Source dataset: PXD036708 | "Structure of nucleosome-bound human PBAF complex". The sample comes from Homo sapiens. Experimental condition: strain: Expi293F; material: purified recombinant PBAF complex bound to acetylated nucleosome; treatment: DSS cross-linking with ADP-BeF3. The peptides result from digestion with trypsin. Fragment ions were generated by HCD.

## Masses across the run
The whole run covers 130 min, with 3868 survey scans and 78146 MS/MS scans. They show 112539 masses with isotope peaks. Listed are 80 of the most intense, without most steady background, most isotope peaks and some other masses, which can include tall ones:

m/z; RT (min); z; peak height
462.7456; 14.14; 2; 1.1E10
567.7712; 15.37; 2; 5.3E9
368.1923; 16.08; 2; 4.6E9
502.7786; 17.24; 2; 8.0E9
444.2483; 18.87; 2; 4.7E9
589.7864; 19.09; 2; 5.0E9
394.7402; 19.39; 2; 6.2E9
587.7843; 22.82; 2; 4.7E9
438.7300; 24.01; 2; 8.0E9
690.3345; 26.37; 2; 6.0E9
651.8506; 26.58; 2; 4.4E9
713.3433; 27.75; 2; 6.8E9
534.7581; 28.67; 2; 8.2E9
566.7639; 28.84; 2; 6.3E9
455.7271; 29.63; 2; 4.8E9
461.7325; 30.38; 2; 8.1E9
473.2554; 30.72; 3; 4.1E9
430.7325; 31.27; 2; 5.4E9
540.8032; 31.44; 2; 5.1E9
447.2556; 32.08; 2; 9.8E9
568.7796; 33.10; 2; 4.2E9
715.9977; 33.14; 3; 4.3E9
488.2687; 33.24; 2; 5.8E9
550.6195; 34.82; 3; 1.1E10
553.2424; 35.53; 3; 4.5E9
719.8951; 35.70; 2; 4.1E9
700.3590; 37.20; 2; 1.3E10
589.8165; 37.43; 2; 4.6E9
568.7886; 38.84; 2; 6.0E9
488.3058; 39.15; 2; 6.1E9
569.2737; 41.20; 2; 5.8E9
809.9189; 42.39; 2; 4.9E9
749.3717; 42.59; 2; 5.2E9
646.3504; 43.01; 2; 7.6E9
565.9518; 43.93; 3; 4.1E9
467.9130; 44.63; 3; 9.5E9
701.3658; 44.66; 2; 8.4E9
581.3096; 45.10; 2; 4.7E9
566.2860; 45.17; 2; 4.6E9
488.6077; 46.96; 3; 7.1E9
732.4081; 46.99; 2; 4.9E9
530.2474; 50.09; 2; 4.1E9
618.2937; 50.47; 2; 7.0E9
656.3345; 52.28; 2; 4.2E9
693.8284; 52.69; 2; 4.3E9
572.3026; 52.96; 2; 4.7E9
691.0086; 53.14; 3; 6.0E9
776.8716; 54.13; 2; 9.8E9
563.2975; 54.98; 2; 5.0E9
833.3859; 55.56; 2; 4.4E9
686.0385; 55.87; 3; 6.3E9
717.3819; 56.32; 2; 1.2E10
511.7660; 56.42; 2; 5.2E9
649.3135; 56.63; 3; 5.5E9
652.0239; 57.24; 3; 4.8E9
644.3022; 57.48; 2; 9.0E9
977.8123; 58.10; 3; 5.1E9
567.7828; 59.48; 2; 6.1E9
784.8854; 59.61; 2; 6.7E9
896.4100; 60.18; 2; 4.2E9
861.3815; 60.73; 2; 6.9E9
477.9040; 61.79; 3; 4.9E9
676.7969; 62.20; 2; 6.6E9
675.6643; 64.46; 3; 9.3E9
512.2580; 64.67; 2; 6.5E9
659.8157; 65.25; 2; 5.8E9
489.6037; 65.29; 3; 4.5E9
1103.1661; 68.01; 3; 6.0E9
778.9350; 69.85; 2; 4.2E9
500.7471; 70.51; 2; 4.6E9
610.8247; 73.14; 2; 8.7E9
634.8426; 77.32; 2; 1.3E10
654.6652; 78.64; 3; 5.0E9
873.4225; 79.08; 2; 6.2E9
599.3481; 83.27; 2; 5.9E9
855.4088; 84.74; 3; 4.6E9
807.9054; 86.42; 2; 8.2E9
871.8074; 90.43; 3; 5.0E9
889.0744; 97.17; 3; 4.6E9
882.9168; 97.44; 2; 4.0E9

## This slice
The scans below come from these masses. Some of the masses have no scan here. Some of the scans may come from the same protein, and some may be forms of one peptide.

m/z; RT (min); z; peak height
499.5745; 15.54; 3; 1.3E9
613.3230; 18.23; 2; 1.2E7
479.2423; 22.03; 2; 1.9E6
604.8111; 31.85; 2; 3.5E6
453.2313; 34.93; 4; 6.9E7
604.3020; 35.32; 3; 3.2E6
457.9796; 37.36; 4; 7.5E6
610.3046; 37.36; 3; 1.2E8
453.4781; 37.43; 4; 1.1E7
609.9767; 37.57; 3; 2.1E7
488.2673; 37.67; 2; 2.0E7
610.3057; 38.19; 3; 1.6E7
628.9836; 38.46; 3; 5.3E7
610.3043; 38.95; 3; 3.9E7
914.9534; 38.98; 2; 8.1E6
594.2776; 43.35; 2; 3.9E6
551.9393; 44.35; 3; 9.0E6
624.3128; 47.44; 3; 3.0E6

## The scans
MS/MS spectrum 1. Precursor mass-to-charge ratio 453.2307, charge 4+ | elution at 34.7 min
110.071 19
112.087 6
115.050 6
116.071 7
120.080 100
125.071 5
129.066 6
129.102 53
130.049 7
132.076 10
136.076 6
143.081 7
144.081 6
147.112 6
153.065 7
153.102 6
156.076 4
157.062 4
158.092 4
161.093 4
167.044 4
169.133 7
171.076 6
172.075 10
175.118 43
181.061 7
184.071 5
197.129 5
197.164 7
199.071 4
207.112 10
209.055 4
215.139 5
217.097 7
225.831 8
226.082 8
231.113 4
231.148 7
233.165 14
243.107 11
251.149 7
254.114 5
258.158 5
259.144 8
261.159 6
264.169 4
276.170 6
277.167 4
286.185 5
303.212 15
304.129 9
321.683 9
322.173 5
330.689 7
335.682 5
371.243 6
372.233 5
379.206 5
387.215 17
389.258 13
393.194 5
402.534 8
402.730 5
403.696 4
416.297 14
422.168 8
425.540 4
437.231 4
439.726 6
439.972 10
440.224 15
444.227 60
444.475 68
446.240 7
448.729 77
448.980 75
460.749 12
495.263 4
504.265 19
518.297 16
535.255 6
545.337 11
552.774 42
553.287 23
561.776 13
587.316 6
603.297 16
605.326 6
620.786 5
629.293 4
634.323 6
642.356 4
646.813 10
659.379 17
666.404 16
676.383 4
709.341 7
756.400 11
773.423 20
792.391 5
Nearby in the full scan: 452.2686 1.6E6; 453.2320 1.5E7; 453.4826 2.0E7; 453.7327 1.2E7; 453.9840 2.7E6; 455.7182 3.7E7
Ions assigned: [(112.087, "imm R-NH3"), (120.080, "imm F"), (158.092, "y1-NH3"), (171.076, "int TD(-18.01)-CO"), (175.118, "y1"), (181.061, "int TD(-18.01)-H2O"), (199.071, "int TD(-18.01)"), (233.165, "int FL-CO"), (258.158, "b2-H2O"), (259.144, "b2-NH3"), (261.159, "int FL"), (264.169, "y4-H2O²⁺"), (276.170, "b2"), (286.185, "y2-NH3"), (303.212, "y2"), (321.683, "y5-NH3²⁺"), (371.243, "b3-H2O"), (387.215, "y6²⁺"), (393.194, "b7-H2O²⁺"), (402.534, "y10³⁺"), (416.297, "y3"), (448.729, "p-H2O⁴⁺"), (448.980, "p-NH3⁴⁺"), (460.749, "y7²⁺"), (495.263, "y8-H2O²⁺"), (504.265, "y8²⁺"), (518.297, "b4"), (545.337, "y4"), (552.774, "y9²⁺"), (587.316, "b5-H2O"), (603.297, "y10²⁺"), (605.326, "b5"), (642.356, "y5-NH3"), (646.813, "y11²⁺"), (659.379, "y5"), (756.400, "y6-NH3"), (773.423, "y6")]
Assignment: KFLESTD(-18.01)SFNNELKR (tentative) or KFLEST(-18.01)DSFNNELKR (tentative) or KFLESTDS(-18.01)FNNELKR (speculative)
Protein: SWI/SNF-related matrix-associated actin-dependent regulator of chromatin subfamily E member 1 (SMARCE1, Q969G3)

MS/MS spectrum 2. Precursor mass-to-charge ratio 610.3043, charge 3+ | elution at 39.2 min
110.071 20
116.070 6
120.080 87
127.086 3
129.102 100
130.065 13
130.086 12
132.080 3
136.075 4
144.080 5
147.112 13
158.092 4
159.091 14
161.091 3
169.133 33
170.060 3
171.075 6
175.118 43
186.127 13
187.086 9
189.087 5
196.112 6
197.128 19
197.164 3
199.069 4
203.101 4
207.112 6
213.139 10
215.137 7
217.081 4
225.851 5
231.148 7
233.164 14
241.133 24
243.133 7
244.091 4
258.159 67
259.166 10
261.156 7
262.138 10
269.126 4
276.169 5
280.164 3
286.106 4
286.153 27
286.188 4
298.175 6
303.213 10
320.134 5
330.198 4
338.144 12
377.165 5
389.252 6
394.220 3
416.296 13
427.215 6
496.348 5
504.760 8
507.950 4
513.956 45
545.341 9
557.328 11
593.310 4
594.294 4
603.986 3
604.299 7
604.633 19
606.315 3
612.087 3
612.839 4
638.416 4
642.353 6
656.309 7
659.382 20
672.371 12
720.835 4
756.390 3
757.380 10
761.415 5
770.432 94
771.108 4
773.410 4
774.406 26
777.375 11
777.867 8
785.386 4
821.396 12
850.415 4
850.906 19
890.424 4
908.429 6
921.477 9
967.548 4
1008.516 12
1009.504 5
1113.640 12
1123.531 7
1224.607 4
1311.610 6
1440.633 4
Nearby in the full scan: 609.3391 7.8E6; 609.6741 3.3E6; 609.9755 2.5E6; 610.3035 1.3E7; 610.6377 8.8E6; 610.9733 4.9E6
Ions assigned: [(120.080, "imm F"), (158.092, "y1-NH3"), (175.118, "y1"), (186.127, "b3-H2O²⁺"), (258.159, "b2-H2O"), (276.169, "b2"), (286.188, "y2-NH3"), (303.213, "y2"), (330.198, "y5²⁺"), (389.252, "b3"), (416.296, "y3"), (504.760, "y8²⁺"), (545.341, "y4"), (604.299, "p-H2O³⁺"), (604.633, "p-NH3³⁺"), (642.353, "y5-NH3"), (656.309, "y11²⁺"), (659.382, "y5"), (720.835, "y12²⁺"), (756.390, "y6-H2O"), (757.380, "y6-NH3"), (774.406, "y6"), (777.375, "y13²⁺"), (821.396, "b7"), (850.906, "y14²⁺"), (890.424, "b8-H2O"), (908.429, "b8"), (921.477, "y7"), (1008.516, "y8"), (1123.531, "y9"), (1311.610, "y11"), (1440.633, "y12")]
Assignment: KFLESTDSFN(+0.98)NELKR (firm)
Protein: SWI/SNF-related matrix-associated actin-dependent regulator of chromatin subfamily E member 1 (SMARCE1, Q969G3)

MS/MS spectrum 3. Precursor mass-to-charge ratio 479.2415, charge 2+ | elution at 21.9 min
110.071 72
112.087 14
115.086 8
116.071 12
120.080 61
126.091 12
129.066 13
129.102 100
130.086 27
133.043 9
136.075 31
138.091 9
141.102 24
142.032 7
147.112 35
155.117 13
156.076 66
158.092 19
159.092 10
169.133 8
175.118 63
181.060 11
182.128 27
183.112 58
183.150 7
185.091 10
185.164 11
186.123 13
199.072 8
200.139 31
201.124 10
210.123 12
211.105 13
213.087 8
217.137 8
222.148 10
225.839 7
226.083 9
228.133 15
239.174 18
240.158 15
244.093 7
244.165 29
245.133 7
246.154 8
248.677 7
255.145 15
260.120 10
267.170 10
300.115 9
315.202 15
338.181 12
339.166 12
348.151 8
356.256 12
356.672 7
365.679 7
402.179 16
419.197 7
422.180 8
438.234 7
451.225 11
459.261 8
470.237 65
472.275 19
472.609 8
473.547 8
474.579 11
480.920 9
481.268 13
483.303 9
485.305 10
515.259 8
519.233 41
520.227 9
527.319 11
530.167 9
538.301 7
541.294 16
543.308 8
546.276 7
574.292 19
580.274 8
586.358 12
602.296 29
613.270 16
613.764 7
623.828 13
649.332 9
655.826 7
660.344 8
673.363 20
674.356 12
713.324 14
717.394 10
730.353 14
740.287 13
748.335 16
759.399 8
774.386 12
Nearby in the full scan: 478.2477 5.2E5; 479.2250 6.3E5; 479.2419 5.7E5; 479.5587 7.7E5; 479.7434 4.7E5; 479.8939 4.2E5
Ions assigned: [(110.071, "imm H"), (156.076, "y1"), (200.139, "a2"), (210.123, "b2-H2O"), (211.105, "b2-NH3"), (228.133, "b2"), (255.145, "y2"), (338.181, "b3-H2O"), (339.166, "b3-NH3"), (356.672, "y6-H2O²⁺"), (365.679, "y6²⁺"), (402.179, "y3"), (470.237, "p-H2O²⁺"), (515.259, "y4"), (538.301, "b5-H2O"), (602.296, "y5"), (713.324, "y6-NH3"), (730.353, "y6")]
Assignment: QVQSLM(+15.99)VH (firm)
Protein: SWI/SNF-related matrix-associated actin-dependent regulator of chromatin subfamily E member 1 (SMARCE1, Q969G3)

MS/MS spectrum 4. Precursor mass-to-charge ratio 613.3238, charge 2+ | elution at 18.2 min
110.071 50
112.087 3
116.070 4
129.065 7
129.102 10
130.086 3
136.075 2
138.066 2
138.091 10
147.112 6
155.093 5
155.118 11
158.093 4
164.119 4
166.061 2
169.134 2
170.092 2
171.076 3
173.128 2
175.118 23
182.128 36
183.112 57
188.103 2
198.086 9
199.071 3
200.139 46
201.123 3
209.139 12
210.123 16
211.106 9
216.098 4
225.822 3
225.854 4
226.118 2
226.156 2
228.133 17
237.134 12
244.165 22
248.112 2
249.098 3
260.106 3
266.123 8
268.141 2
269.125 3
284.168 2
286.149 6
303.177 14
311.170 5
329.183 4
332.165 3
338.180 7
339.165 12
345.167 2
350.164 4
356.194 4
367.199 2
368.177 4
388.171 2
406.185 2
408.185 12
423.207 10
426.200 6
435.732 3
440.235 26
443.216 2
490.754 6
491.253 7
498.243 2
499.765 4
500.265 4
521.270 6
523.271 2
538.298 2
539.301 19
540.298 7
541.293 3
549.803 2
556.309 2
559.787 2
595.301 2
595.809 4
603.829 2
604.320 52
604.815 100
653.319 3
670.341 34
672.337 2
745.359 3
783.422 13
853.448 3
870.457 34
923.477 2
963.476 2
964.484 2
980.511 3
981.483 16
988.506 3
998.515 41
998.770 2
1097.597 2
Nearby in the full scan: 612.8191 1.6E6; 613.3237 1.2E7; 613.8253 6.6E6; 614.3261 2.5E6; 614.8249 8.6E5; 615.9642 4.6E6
Compared with scan 3, this peptide measures about 268.16 Da heavier. The peaks in common include scan 3's b2. Shifted by that mass, divided by the ion's charge: that scan's y3 to 670.341 (y5 here), y4 to 783.422 (y6 here), y5 to 870.457 (y7 here), y6 to 998.515 (y8 here), y6²⁺ to 499.765 (y8²⁺ here).
Ions assigned: [(110.071, "imm H"), (112.087, "imm R-NH3"), (158.093, "y1-NH3"), (173.128, "int SL-CO"), (175.118, "y1"), (183.112, "int SL-H2O"), (188.103, "int QS-CO"), (198.086, "int QS-H2O"), (200.139, "a2"), (201.123, "int SL"), (209.139, "int VH-CO"), (210.123, "b2-H2O"), (211.106, "b2-NH3"), (216.098, "int QS"), (228.133, "b2"), (237.134, "int VH"), (266.123, "int HQ"), (286.149, "y2-NH3"), (303.177, "y2"), (311.170, "int QSL-H2O"), (329.183, "int QSL"), (332.165, "int SLM"), (338.180, "b3-H2O"), (339.165, "b3-NH3"), (356.194, "b3"), (368.177, "int MVH"), (423.207, "y3-NH3"), (426.200, "b4-NH3"), (435.732, "y7²⁺"), (440.235, "y3"), (443.216, "b4"), (490.754, "y8-H2O²⁺"), (491.253, "y8-NH3²⁺"), (499.765, "y8²⁺"), (500.265, "y8²⁺+i"), (538.298, "b5-H2O"), (539.301, "y4"), (540.298, "y9-H2O²⁺"), (556.309, "b5"), (604.320, "p-H2O²⁺"), (604.815, "p-NH3²⁺"), (653.319, "y5-NH3"), (670.341, "y5"), (783.422, "y6"), (870.457, "y7"), (923.477, "b8"), (980.511, "y8-H2O"), (981.483, "y8-NH3"), (998.515, "y8"), (1097.597, "y9")]
Assignment: QVQSLMVHQR (firm)
Protein: SWI/SNF-related matrix-associated actin-dependent regulator of chromatin subfamily E member 1 (SMARCE1, Q969G3)

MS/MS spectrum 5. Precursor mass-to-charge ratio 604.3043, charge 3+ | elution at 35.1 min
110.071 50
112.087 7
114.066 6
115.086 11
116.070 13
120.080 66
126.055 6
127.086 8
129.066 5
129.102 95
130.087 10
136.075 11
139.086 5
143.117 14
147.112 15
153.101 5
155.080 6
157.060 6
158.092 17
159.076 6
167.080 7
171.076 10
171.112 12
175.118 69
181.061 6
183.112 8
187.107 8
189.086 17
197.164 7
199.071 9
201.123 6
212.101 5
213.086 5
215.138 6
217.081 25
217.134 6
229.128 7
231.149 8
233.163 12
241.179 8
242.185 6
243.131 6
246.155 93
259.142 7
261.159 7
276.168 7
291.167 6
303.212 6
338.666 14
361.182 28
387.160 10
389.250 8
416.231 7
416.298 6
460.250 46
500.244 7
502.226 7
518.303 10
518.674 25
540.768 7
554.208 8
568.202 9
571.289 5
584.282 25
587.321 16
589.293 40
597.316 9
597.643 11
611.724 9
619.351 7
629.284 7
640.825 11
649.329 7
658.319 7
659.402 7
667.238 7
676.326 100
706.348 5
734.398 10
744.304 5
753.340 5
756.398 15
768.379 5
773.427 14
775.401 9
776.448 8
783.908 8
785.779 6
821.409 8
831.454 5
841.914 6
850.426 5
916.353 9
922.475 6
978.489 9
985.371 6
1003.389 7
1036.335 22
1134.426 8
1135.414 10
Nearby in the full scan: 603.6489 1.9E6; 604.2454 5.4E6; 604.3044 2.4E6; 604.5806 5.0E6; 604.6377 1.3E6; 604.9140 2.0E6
Ions assigned: no assignments
Assignment: no reliable match

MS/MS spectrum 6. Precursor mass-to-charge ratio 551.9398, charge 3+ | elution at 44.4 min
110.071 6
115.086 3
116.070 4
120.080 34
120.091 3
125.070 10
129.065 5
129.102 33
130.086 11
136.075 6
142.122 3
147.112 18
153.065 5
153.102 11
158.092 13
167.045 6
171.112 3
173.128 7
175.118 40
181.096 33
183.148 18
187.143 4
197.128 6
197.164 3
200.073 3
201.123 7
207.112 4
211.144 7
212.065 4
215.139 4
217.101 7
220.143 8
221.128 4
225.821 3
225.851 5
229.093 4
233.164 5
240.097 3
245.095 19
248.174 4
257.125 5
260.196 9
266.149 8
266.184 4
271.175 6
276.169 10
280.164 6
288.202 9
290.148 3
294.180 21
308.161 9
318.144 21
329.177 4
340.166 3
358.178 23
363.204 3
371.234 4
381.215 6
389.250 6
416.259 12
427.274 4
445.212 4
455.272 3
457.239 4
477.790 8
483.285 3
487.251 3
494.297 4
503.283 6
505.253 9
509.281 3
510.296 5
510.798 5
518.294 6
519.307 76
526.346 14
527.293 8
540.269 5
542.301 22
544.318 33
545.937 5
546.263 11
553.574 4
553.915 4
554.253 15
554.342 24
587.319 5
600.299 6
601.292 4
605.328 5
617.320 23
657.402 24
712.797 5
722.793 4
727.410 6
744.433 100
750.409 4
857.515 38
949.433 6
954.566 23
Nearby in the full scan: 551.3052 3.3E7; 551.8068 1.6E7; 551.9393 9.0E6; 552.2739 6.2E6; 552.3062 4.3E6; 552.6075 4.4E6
Ions assigned: [(120.080, "imm F"), (129.102, "y1-H2O"), (130.086, "y1-NH3"), (147.112, "y1"), (248.174, "a2"), (260.196, "y2"), (276.169, "b2"), (389.250, "b3"), (503.283, "y4"), (518.294, "b4"), (545.937, "p-H2O³⁺"), (546.263, "p-NH3³⁺"), (587.319, "b5-H2O"), (600.299, "y5-NH3"), (605.328, "b5"), (617.320, "y5")]
Assignment: KFLESTD(-18.01)SFNNELK (speculative) or KFLEST(-18.01)DSFNNELK (speculative) or KFLESTDS(-18.01)FNNELK (speculative)
Protein: SWI/SNF-related matrix-associated actin-dependent regulator of chromatin subfamily E member 1 (SMARCE1, Q969G3), if the peptide is right

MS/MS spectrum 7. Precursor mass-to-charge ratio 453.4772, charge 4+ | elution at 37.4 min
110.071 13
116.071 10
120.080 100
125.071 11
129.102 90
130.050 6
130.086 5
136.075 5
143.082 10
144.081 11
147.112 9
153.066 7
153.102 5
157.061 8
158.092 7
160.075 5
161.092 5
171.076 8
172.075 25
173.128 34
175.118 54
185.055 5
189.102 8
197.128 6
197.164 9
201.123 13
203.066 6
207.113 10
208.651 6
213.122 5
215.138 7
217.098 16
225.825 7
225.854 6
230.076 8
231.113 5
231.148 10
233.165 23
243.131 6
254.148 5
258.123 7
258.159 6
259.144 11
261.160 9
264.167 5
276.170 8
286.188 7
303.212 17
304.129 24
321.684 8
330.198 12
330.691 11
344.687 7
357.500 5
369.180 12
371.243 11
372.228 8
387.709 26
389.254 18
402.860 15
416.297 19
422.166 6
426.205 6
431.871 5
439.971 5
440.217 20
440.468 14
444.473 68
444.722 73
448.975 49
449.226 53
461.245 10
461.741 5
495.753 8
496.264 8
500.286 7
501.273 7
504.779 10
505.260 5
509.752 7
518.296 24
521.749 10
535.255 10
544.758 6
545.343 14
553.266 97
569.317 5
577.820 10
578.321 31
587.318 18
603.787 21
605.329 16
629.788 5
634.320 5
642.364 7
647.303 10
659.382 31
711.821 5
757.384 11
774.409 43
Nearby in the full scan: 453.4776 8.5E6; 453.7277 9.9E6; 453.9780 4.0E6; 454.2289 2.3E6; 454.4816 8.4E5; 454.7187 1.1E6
Relative to scan 2, the neutral mass is about 18.01 Da lighter. Recurring here: scan 2's b2, b3, y1, y2, y3, y4, y5 and y5²⁺. Moved by the same mass, divided by the ion's charge: that scan's y8²⁺ to 495.753, y11²⁺ to 647.303, y12²⁺ to 711.821.
Ions assigned: [(120.080, "imm F"), (158.092, "y1-NH3"), (175.118, "y1"), (185.055, "int DS-H2O"), (203.066, "int DS"), (208.651, "y3²⁺"), (215.138, "int LE-CO"), (233.165, "int FL-CO"), (243.131, "int LE"), (258.159, "b2-H2O"), (259.144, "b2-NH3"), (261.160, "int FL"), (264.167, "y4-H2O²⁺"), (276.170, "b2"), (286.188, "y2-NH3"), (303.212, "y2"), (321.684, "y5-NH3²⁺"), (330.198, "y5²⁺"), (344.687, "b6-H2O²⁺"), (369.180, "y9³⁺"), (371.243, "b3-H2O"), (372.228, "b3-NH3"), (389.254, "b3"), (402.860, "y10³⁺"), (416.297, "y3"), (431.871, "y11³⁺"), (448.975, "p-H2O⁴⁺"), (449.226, "p-NH3⁴⁺"), (495.753, "y8²⁺"), (500.286, "b4-H2O"), (501.273, "b4-NH3"), (518.296, "b4"), (544.758, "y9-NH3²⁺"), (545.343, "y4"), (553.266, "y9²⁺"), (587.318, "b5-H2O"), (603.787, "y10²⁺"), (605.329, "b5"), (642.364, "y5-NH3"), (647.303, "y11²⁺"), (659.382, "y5"), (711.821, "y12²⁺")]
Assignment: KFLESTDSFN(-17.03)NELKR (fair)
Protein: SWI/SNF-related matrix-associated actin-dependent regulator of chromatin subfamily E member 1 (SMARCE1, Q969G3), if the peptide is right

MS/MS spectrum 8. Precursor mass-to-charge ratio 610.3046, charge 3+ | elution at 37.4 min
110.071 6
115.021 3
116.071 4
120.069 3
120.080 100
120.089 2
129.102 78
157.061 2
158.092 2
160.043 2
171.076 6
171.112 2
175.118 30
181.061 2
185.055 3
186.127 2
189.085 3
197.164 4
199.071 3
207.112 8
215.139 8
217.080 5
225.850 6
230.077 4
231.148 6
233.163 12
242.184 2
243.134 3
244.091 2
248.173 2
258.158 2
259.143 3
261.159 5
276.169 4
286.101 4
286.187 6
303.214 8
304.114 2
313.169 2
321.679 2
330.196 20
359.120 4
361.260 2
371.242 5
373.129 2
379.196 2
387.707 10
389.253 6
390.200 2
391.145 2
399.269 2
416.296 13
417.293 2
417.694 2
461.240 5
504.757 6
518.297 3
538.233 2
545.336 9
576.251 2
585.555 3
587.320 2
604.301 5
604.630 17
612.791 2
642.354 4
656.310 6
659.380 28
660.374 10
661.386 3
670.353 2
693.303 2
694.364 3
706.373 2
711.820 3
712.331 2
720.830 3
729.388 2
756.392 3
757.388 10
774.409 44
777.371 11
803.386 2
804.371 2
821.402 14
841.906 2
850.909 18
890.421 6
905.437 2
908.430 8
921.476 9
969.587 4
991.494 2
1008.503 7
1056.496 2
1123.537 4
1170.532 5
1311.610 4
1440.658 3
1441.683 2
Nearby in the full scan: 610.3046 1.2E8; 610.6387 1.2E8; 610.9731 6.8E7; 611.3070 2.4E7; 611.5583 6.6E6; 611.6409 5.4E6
The same precursor as scan 2, but 2 min earlier. Recurring here: that scan's y8²⁺, y9, y11, y11²⁺, y12, y12²⁺, y13²⁺ and y14²⁺.
Ions assigned: [(120.080, "imm F"), (158.092, "y1-NH3"), (171.076, "int ST-H2O"), (175.118, "y1"), (186.127, "b3-H2O²⁺"), (189.085, "int ST"), (199.071, "int ES-H2O"), (215.139, "int LE-CO"), (217.080, "int ES"), (230.077, "int N(+0.98)N"), (233.163, "int FL-CO"), (242.184, "int LK"), (243.134, "int LE"), (244.091, "int NE"), (248.173, "a2"), (258.158, "b2-H2O"), (259.143, "b2-NH3"), (261.159, "int FL"), (276.169, "b2"), (286.101, "int STD-H2O"), (286.187, "y2-NH3"), (303.214, "y2"), (304.114, "int STD"), (321.679, "y5-NH3²⁺"), (330.196, "y5²⁺"), (359.120, "int N(+0.98)NE"), (361.260, "a3"), (371.242, "b3-H2O"), (379.196, "y6-NH3²⁺"), (387.707, "y6²⁺"), (389.253, "b3"), (390.200, "int FLE"), (391.145, "int STDS"), (399.269, "y3-NH3"), (416.296, "y3"), (461.240, "y7²⁺"), (504.757, "y8²⁺"), (518.297, "b4"), (545.336, "y4"), (587.320, "b5-H2O"), (604.301, "p-H2O³⁺"), (604.630, "p-NH3³⁺"), (612.791, "y10²⁺"), (642.354, "y5-NH3"), (656.310, "y11²⁺"), (659.380, "y5"), (706.373, "b6"), (711.820, "y12-H2O²⁺"), (720.830, "y12²⁺"), (756.392, "y6-H2O"), (757.388, "y6-NH3"), (774.409, "y6"), (777.371, "y13²⁺"), (803.386, "b7-H2O"), (804.371, "b7-NH3"), (821.402, "b7"), (841.906, "y14-H2O²⁺"), (850.909, "y14²⁺"), (890.421, "b8-H2O"), (908.430, "b8"), (921.476, "y7"), (1008.503, "y8"), (1123.537, "y9"), (1170.532, "b10"), (1311.610, "y11"), (1440.658, "y12")]
Assignment: KFLESTDSFN(+0.98)NELKR (firm)
Protein: SWI/SNF-related matrix-associated actin-dependent regulator of chromatin subfamily E member 1 (SMARCE1, Q969G3)

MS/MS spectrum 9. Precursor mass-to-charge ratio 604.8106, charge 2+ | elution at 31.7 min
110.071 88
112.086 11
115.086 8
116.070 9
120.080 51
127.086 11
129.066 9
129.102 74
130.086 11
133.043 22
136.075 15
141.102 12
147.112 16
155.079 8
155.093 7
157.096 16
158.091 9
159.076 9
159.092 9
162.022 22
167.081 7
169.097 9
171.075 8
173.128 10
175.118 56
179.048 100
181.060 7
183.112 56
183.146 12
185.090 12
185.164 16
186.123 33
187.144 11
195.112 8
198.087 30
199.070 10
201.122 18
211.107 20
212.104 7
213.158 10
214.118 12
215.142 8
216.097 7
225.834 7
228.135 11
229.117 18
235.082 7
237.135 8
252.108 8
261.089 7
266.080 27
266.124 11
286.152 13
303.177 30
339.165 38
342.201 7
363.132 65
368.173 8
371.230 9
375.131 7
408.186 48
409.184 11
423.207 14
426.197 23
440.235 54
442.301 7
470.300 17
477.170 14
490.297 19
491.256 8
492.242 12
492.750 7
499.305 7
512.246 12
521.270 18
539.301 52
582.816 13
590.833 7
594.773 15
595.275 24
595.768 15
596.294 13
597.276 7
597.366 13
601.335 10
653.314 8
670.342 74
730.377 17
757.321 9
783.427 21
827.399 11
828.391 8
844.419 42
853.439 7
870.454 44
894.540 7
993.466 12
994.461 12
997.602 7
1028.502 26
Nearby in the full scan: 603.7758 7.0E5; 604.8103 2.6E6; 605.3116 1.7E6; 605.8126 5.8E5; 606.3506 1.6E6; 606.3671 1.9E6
Against scan 4, the neutral mass is about 17.03 Da lighter. Recurring here: scan 4's y1, y2, y3, y4, y5, y6 and y7. Shifted by that mass: scan 4's b2 to 211.107, b3 to 339.165, b4 to 426.197.
Ions assigned: [(110.071, "imm H"), (112.086, "imm R-NH3"), (158.091, "y1-NH3"), (175.118, "y1"), (183.112, "a2"), (211.107, "b2"), (286.152, "y2-NH3"), (303.177, "y2"), (339.165, "b3"), (368.173, "int MVH"), (408.186, "b4-H2O"), (423.207, "y3-NH3"), (426.197, "b4"), (440.235, "y3"), (521.270, "b5-H2O"), (539.301, "y4"), (596.294, "p-NH3²⁺"), (653.314, "y5-NH3"), (670.342, "y5"), (783.427, "y6"), (853.439, "y7-NH3"), (870.454, "y7")]
Assignment: (-17.03)-QVQSLMVHQR (firm)
Protein: SWI/SNF-related matrix-associated actin-dependent regulator of chromatin subfamily E member 1 (SMARCE1, Q969G3)

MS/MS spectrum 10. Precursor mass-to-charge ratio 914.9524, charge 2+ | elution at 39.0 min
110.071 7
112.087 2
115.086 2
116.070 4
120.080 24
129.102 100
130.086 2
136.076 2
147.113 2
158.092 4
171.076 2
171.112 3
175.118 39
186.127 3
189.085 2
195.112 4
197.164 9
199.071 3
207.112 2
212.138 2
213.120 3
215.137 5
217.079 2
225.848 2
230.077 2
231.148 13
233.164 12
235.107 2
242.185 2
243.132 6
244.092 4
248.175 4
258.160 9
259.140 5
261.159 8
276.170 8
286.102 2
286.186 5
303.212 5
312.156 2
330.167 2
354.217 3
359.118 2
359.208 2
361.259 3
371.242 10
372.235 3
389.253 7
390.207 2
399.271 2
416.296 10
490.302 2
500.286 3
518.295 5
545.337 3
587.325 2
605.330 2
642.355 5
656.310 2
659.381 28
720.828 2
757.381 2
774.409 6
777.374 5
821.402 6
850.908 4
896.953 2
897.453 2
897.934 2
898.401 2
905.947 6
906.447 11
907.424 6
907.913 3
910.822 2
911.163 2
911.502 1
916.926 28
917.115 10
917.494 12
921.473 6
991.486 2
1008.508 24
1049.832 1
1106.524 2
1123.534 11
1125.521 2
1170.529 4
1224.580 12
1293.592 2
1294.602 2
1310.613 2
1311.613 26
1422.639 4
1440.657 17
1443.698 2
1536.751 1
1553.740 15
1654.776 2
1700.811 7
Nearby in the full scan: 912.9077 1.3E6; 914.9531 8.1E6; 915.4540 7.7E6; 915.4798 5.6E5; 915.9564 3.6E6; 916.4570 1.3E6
Same neutral mass as scan 2, in a different charge state and at about the same time. Shared peaks include that scan's y8, y9, y11, y11²⁺, y12, y12²⁺, y13²⁺ and y14²⁺.
Ions assigned: [(112.087, "imm R-NH3"), (120.080, "imm F"), (158.092, "y1-NH3"), (171.076, "int ST-H2O"), (175.118, "y1"), (189.085, "int ST"), (207.112, "int SF-CO"), (215.137, "int LE-CO"), (230.077, "int N(+0.98)N"), (233.164, "int FL-CO"), (235.107, "int SF"), (242.185, "int LK"), (243.132, "int LE"), (244.092, "int NE"), (248.175, "a2"), (258.160, "b2-H2O"), (259.140, "b2-NH3"), (261.159, "int FL"), (276.170, "b2"), (286.186, "y2-NH3"), (303.212, "y2"), (312.156, "int LES-H2O"), (330.167, "int LES"), (359.118, "int N(+0.98)NE"), (361.259, "a3"), (371.242, "b3-H2O"), (389.253, "b3"), (399.271, "y3-NH3"), (416.296, "y3"), (490.302, "a4"), (500.286, "b4-H2O"), (518.295, "b4"), (545.337, "y4"), (605.330, "b5"), (642.355, "y5-NH3"), (656.310, "y11²⁺"), (659.381, "y5"), (720.828, "y12²⁺"), (757.381, "y6-NH3"), (774.409, "y6"), (777.374, "y13²⁺"), (821.402, "b7"), (850.908, "y14²⁺"), (905.947, "p-H2O²⁺"), (906.447, "p-NH3²⁺"), (921.473, "y7"), (991.486, "y8-NH3"), (1008.508, "y8"), (1123.534, "y9"), (1170.529, "b10"), (1224.580, "y10"), (1293.592, "y11-H2O"), (1294.602, "y11-H2O+i"), (1311.613, "y11"), (1422.639, "y12-H2O"), (1440.657, "y12"), (1553.740, "y13"), (1654.776, "b14"), (1700.811, "y14")]
Assignment: KFLESTDSFN(+0.98)NELKR (firm)
Protein: SWI/SNF-related matrix-associated actin-dependent regulator of chromatin subfamily E member 1 (SMARCE1, Q969G3)

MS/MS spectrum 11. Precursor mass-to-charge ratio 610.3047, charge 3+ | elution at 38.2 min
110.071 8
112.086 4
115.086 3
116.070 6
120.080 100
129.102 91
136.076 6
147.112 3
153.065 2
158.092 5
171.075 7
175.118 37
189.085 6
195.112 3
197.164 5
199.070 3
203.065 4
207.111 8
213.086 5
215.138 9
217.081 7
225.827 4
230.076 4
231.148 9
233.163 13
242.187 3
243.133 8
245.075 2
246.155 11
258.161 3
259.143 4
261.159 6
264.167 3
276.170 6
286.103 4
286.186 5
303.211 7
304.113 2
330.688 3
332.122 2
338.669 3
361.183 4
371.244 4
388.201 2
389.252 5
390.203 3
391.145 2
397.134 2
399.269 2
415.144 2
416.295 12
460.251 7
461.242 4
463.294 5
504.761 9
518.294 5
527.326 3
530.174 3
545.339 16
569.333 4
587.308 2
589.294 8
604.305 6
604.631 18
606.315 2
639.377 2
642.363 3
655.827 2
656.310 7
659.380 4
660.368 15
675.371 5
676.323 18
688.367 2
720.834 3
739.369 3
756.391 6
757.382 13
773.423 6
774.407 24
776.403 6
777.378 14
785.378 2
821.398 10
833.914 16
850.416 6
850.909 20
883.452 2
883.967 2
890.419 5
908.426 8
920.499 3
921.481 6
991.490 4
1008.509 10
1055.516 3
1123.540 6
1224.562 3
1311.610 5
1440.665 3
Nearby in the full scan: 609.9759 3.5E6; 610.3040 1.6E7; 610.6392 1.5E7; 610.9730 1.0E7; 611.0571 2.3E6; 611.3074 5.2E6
Same precursor as scan 8. A modification may sit on another residue here, which would move the fragments between the two sites. Recurring here: scan 8's y8²⁺, y9, y11, y11²⁺, y12, y12²⁺, y13²⁺ and y14²⁺.
Ions assigned: [(112.086, "imm R-NH3"), (120.080, "imm F"), (158.092, "y1-NH3"), (171.075, "int ST-H2O"), (175.118, "y1"), (189.085, "int ST"), (199.070, "int ES-H2O"), (203.065, "int DS"), (215.138, "int LE-CO"), (217.081, "int ES"), (230.076, "int NN(+0.98)"), (233.163, "int FL-CO"), (242.187, "int LK"), (243.133, "int LE"), (245.075, "int N(+0.98)E"), (258.161, "b2-H2O"), (259.143, "b2-NH3"), (261.159, "int FL"), (264.167, "y4-H2O²⁺"), (276.170, "b2"), (286.103, "int STD-H2O"), (286.186, "y2-NH3"), (303.211, "y2"), (304.113, "int STD"), (330.688, "y5²⁺"), (371.244, "b3-H2O"), (389.252, "b3"), (390.203, "int FLE"), (391.145, "int STDS"), (399.269, "y3-NH3"), (416.295, "y3"), (461.242, "y7²⁺"), (504.761, "y8²⁺"), (518.294, "b4"), (527.326, "y4-H2O"), (545.339, "y4"), (587.308, "b5-H2O"), (604.305, "p-H2O³⁺"), (604.631, "p-NH3³⁺"), (642.363, "y5-H2O"), (656.310, "y11²⁺"), (660.368, "y5"), (688.367, "b6-H2O"), (720.834, "y12²⁺"), (756.391, "y6-H2O"), (757.382, "y6-NH3"), (774.407, "y6"), (777.378, "y13²⁺"), (821.398, "b7"), (850.909, "y14²⁺"), (890.419, "b8-H2O"), (908.426, "b8"), (921.481, "y7"), (991.490, "y8-NH3"), (1008.509, "y8"), (1055.516, "b9"), (1123.540, "y9"), (1224.562, "y10"), (1311.610, "y11"), (1440.665, "y12")]
Assignment: KFLESTDSFNN(+0.98)ELKR (firm)
Protein: SWI/SNF-related matrix-associated actin-dependent regulator of chromatin subfamily E member 1 (SMARCE1, Q969G3)

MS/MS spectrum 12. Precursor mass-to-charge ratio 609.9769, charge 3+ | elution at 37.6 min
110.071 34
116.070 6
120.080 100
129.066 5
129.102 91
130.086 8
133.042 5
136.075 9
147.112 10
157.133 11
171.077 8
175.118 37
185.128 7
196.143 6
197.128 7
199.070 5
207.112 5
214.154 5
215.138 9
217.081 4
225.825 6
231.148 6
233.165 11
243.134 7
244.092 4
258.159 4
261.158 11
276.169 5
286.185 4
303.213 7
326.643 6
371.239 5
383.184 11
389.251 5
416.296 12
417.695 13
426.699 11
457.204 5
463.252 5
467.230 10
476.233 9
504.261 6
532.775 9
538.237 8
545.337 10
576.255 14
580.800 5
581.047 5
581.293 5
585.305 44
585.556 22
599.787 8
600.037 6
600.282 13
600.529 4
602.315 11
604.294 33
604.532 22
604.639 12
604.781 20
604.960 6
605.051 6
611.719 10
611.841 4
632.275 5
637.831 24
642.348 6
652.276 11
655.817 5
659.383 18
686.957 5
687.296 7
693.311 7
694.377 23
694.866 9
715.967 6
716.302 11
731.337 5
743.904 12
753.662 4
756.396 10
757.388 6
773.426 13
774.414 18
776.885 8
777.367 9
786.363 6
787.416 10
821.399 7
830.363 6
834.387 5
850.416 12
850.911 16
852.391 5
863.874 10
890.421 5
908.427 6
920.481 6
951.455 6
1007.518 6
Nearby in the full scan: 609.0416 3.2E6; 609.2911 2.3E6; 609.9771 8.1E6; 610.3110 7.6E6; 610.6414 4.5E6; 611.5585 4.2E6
Compared with scan 10, this peptide measures about 0.98 Da lighter. The peaks in common include that scan's b2, b3, b7, y1, y2, y3, y4 and y5. Moved by the same mass, divided by the ion's charge: that scan's y6 to 773.426, y7 to 920.481, y8 to 1007.518, y11²⁺ to 655.817, y13²⁺ to 776.885.
Ions assigned: [(120.080, "imm F"), (175.118, "y1"), (258.159, "b2-H2O"), (276.169, "b2"), (286.185, "y2-NH3"), (303.213, "y2"), (371.239, "b3-H2O"), (389.251, "b3"), (416.296, "y3"), (504.261, "y8²⁺"), (545.337, "y4"), (604.294, "p-NH3³⁺"), (642.348, "y5-NH3"), (655.817, "y11²⁺"), (659.383, "y5"), (756.396, "y6-NH3"), (773.426, "y6"), (776.885, "y13²⁺"), (821.399, "b7"), (850.416, "y14²⁺"), (850.911, "y14²⁺+i"), (890.421, "b8-H2O"), (908.427, "b8"), (920.481, "y7"), (1007.518, "y8")]
Assignment: KFLESTDSFNNELKR (firm)
Protein: SWI/SNF-related matrix-associated actin-dependent regulator of chromatin subfamily E member 1 (SMARCE1, Q969G3)

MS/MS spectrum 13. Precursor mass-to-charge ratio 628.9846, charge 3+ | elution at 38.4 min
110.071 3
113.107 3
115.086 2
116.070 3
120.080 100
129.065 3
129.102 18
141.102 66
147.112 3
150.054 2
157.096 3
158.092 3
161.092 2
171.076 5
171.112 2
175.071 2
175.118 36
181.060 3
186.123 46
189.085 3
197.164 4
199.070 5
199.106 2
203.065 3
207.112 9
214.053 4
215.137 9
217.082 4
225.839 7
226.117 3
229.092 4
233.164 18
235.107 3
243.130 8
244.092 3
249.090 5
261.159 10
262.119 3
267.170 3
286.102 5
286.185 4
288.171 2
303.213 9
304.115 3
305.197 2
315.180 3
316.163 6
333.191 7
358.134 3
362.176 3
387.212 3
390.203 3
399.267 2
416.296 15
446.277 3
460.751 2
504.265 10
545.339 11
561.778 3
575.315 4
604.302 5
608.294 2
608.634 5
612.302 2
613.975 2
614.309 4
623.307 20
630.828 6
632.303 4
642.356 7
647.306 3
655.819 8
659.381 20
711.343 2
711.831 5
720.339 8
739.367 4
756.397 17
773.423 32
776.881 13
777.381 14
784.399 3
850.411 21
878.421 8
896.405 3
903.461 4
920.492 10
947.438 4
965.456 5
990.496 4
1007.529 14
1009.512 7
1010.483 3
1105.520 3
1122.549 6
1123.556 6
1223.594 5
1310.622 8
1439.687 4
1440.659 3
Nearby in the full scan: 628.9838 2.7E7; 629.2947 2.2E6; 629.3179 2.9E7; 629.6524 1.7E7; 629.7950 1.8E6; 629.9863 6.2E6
Against scan 12, the neutral mass is about 57.02 Da heavier. The peaks in common include that scan's y5, y6, y7, y8, y8²⁺, y11²⁺, y13²⁺ and y14²⁺. Moved by the same mass: scan 12's b2 to 333.191, b3 to 446.277, b7 to 878.421, b8 to 965.456.
Ions assigned: [(120.080, "imm F"), (158.092, "y1-NH3"), (161.092, "int ST-CO"), (171.076, "int ST-H2O"), (175.071, "int DS-CO"), (175.118, "y1"), (186.123, "b1"), (189.085, "int ST"), (199.070, "int ES-H2O"), (203.065, "int DS"), (207.112, "int SF-CO"), (217.082, "int ES"), (229.092, "int NN"), (233.164, "int FL-CO"), (235.107, "int SF"), (244.092, "int NE"), (261.159, "int FL"), (262.119, "int FN"), (286.102, "int STD-H2O"), (286.185, "y2-NH3"), (303.213, "y2"), (304.115, "int STD"), (305.197, "a2"), (315.180, "b2-H2O"), (316.163, "b2-NH3"), (333.191, "b2"), (358.134, "int NNE"), (387.212, "y6²⁺"), (390.203, "int FLE"), (399.267, "y3-NH3"), (416.296, "y3"), (446.277, "b3"), (460.751, "y7²⁺"), (504.265, "y8²⁺"), (545.339, "y4"), (561.778, "y9²⁺"), (575.315, "b4"), (612.302, "y10²⁺"), (623.307, "p-NH3³⁺"), (642.356, "y5-NH3"), (647.306, "y11-NH3²⁺"), (655.819, "y11²⁺"), (659.381, "y5"), (711.831, "y12-NH3²⁺"), (720.339, "y12²⁺"), (756.397, "y6-NH3"), (773.423, "y6"), (776.881, "y13²⁺"), (777.381, "y13²⁺+i"), (850.411, "y14²⁺"), (878.421, "b7"), (903.461, "y7-NH3"), (920.492, "y7"), (947.438, "b8-H2O"), (965.456, "b8"), (990.496, "y8-NH3"), (1007.529, "y8"), (1105.520, "y9-NH3"), (1122.549, "y9"), (1123.556, "y9+i"), (1223.594, "y10"), (1310.622, "y11")]
Assignment: (+57.02)-KFLESTDSFNNELKR (fair) or K(+57.02)FLESTDSFNNELKR (speculative)
Protein: SWI/SNF-related matrix-associated actin-dependent regulator of chromatin subfamily E member 1 (SMARCE1, Q969G3)

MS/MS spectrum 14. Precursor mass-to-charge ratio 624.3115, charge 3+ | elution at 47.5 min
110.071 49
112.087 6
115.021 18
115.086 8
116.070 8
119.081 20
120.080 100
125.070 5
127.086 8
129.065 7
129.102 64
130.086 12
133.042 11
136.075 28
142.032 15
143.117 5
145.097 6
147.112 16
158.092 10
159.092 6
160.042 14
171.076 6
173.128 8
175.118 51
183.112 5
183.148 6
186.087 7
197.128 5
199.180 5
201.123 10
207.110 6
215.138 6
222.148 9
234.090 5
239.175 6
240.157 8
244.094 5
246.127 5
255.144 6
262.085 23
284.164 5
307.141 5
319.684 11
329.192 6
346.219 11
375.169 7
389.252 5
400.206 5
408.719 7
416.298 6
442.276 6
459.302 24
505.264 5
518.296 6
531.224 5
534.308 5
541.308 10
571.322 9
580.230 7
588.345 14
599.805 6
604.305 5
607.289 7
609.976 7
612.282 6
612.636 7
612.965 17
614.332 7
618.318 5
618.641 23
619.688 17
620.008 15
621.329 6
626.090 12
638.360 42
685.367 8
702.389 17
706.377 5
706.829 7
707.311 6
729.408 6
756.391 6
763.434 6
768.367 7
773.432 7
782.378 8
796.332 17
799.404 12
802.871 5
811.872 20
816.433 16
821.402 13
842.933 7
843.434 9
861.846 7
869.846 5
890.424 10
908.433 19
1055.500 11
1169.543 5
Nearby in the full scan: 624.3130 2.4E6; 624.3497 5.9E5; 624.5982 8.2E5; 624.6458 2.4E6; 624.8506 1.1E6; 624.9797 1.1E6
Relative to scan 12, the neutral mass is about 43.00 Da heavier. Recurring here: that scan's b3, b7, b8 and y1. Shifted by that mass: scan 12's y2 to 346.219, y3 to 459.302, y4 to 588.345, y5 to 702.389, y6 to 816.433.
Ions assigned: [(112.087, "imm R-NH3"), (120.080, "imm F"), (158.092, "y1-NH3"), (175.118, "y1"), (329.192, "y2-NH3"), (346.219, "y2"), (389.252, "b3"), (400.206, "y6-NH3²⁺"), (408.719, "y6²⁺"), (442.276, "y3-NH3"), (459.302, "y3"), (518.296, "b4"), (571.322, "y4-NH3"), (588.345, "y4"), (618.641, "p-NH3³⁺"), (685.367, "y5-NH3"), (702.389, "y5"), (706.377, "b6"), (799.404, "y6-NH3"), (816.433, "y6"), (821.402, "b7"), (890.424, "b8-H2O"), (908.433, "b8"), (1055.500, "b9"), (1169.543, "b10")]
Assignment: KFLESTDSFNNELK(+43.01)R (good)
Protein: SWI/SNF-related matrix-associated actin-dependent regulator of chromatin subfamily E member 1 (SMARCE1, Q969G3)

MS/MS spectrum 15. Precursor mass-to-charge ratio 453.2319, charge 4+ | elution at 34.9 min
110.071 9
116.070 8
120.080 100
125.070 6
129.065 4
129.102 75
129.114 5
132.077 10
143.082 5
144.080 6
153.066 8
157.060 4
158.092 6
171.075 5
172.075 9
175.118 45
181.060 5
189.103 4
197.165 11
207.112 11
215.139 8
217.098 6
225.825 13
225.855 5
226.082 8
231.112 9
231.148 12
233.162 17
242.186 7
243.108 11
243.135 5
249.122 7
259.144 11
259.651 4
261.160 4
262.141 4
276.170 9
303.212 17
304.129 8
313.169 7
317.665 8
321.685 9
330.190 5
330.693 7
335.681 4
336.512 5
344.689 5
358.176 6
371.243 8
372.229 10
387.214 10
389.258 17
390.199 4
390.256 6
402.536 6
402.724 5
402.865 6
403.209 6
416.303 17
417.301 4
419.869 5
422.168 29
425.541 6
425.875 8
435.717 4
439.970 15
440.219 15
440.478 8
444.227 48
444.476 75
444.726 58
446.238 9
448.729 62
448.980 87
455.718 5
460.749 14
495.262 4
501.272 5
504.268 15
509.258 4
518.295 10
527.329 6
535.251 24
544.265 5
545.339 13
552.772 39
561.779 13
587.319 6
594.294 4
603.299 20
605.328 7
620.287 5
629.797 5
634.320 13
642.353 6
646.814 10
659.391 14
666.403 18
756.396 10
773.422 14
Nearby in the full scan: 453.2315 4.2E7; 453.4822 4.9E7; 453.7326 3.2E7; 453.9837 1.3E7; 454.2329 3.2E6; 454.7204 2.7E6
Ions assigned: [(120.080, "imm F"), (129.114, "imm R"), (143.082, "int ST(-18.01)-CO"), (153.066, "int ST(-18.01)-H2O"), (158.092, "y1-NH3"), (171.075, "int ST(-18.01)"), (175.118, "y1"), (215.139, "int LE-CO"), (233.162, "int FL-CO"), (242.186, "int LK"), (243.135, "int LE"), (259.144, "b2-NH3"), (259.651, "b4²⁺"), (261.160, "int FL"), (276.170, "b2"), (303.212, "y2"), (321.685, "y5-NH3²⁺"), (330.190, "y5²⁺"), (335.681, "b6-H2O²⁺"), (336.512, "y8³⁺"), (344.689, "b6²⁺"), (371.243, "b3-H2O"), (372.229, "b3-NH3"), (387.214, "y6²⁺"), (389.258, "b3"), (390.199, "int FLE"), (402.536, "y10³⁺"), (416.303, "y3"), (448.729, "p-H2O⁴⁺"), (448.980, "p-NH3⁴⁺"), (460.749, "y7²⁺"), (495.262, "y8-H2O²⁺"), (501.272, "b4-NH3"), (504.268, "y8²⁺"), (518.295, "b4"), (527.329, "y4-H2O"), (545.339, "y4"), (552.772, "y9-H2O²⁺"), (561.779, "y9²⁺"), (587.319, "b5-H2O"), (594.294, "y10-H2O²⁺"), (603.299, "y10²⁺"), (605.328, "b5"), (642.353, "y5-NH3"), (646.814, "y11²⁺"), (659.391, "y5"), (756.396, "y6-NH3"), (773.422, "y6")]
Assignment: KFLEST(-18.01)DSFNNELKR (tentative) or KFLESTD(-18.01)SFNNELKR (speculative) or KFLESTDS(-18.01)FNNELKR (speculative)
Protein: SWI/SNF-related matrix-associated actin-dependent regulator of chromatin subfamily E member 1 (SMARCE1, Q969G3)

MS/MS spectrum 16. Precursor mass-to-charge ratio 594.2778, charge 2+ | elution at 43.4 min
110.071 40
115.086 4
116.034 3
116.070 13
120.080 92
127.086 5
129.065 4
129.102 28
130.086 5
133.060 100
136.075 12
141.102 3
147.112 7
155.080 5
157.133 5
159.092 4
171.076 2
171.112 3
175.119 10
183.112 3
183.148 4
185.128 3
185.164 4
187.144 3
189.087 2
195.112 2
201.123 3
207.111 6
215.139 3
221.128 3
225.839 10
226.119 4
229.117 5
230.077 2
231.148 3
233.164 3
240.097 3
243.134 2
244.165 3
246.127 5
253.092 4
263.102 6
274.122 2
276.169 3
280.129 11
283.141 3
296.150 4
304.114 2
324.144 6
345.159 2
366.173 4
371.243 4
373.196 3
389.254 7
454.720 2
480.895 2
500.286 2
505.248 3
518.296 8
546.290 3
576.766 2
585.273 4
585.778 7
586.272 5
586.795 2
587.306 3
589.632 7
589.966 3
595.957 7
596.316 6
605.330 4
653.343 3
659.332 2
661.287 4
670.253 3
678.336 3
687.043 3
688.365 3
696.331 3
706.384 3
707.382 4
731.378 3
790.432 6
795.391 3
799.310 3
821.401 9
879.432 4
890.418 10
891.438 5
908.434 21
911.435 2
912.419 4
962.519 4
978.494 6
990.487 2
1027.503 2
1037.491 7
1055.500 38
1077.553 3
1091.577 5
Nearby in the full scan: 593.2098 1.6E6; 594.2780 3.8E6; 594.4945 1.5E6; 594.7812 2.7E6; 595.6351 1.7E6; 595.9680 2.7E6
Relative to scan 12, the neutral mass is about 640.37 Da lighter. Shared peaks include that scan's b2, b3, b7 and b8. Shifted by that mass: scan 12's y6 to 133.060 (y1 here).
Ions assigned: [(116.034, "y1-NH3"), (120.080, "imm F"), (133.060, "y1"), (171.076, "int ST-H2O"), (189.087, "int ST"), (215.139, "int LE-CO"), (243.134, "int LE"), (263.102, "y2-NH3"), (276.169, "b2"), (280.129, "y2"), (304.114, "int STD"), (371.243, "b3-H2O"), (389.254, "b3"), (454.720, "b8²⁺"), (500.286, "b4-H2O"), (518.296, "b4"), (585.273, "p-H2O²⁺"), (605.330, "b5"), (688.365, "b6-H2O"), (799.310, "y7"), (821.401, "b7"), (890.418, "b8-H2O"), (908.434, "b8"), (1027.503, "a9"), (1037.491, "b9-H2O"), (1055.500, "b9")]
Assignment: KFLESTDSFN (firm)
Protein: SWI/SNF-related matrix-associated actin-dependent regulator of chromatin subfamily E member 1 (SMARCE1, Q969G3)

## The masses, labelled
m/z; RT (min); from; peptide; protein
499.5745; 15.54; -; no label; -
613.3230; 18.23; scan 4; QVQSLMVHQR; SMARCE1
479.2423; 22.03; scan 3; QVQSLM(+15.99)VH; SMARCE1
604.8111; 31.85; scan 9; (-17.03)-QVQSLMVHQR; SMARCE1
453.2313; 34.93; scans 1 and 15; KFLESTD(-18.01)SFNNELKR (site uncertain); SMARCE1
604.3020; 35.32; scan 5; no label; -
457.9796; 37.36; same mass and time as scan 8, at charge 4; KFLESTDSFN(+0.98)NELKR; SMARCE1
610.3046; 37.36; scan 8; KFLESTDSFN(+0.98)NELKR; SMARCE1
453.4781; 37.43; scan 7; KFLESTDSFN(-17.03)NELKR (uncertain); SMARCE1, if the peptide is right
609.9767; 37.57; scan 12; KFLESTDSFNNELKR; SMARCE1
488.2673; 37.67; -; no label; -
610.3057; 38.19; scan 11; KFLESTDSFNN(+0.98)ELKR; SMARCE1
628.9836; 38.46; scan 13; (+57.02)-KFLESTDSFNNELKR (site uncertain); SMARCE1
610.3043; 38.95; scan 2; KFLESTDSFN(+0.98)NELKR; SMARCE1
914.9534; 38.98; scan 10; KFLESTDSFN(+0.98)NELKR; SMARCE1
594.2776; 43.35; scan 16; KFLESTDSFN; SMARCE1
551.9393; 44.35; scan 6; KFLESTD(-18.01)SFNNELK (only a guess); SMARCE1, if the peptide is right
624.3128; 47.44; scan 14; KFLESTDSFNNELK(+43.01)R; SMARCE1

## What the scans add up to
- Scans 1, 2, 3, 4, 8, 9, 10, 11, 12, 13, 14, 15 and 16: 4 peptides of SWI/SNF-related matrix-associated actin-dependent regulator of chromatin subfamily E member 1 (SMARCE1, Q969G3). These scans cover residues 230-239 and 258-272 of its 411 residues. Scans 6 and 7 may belong here too.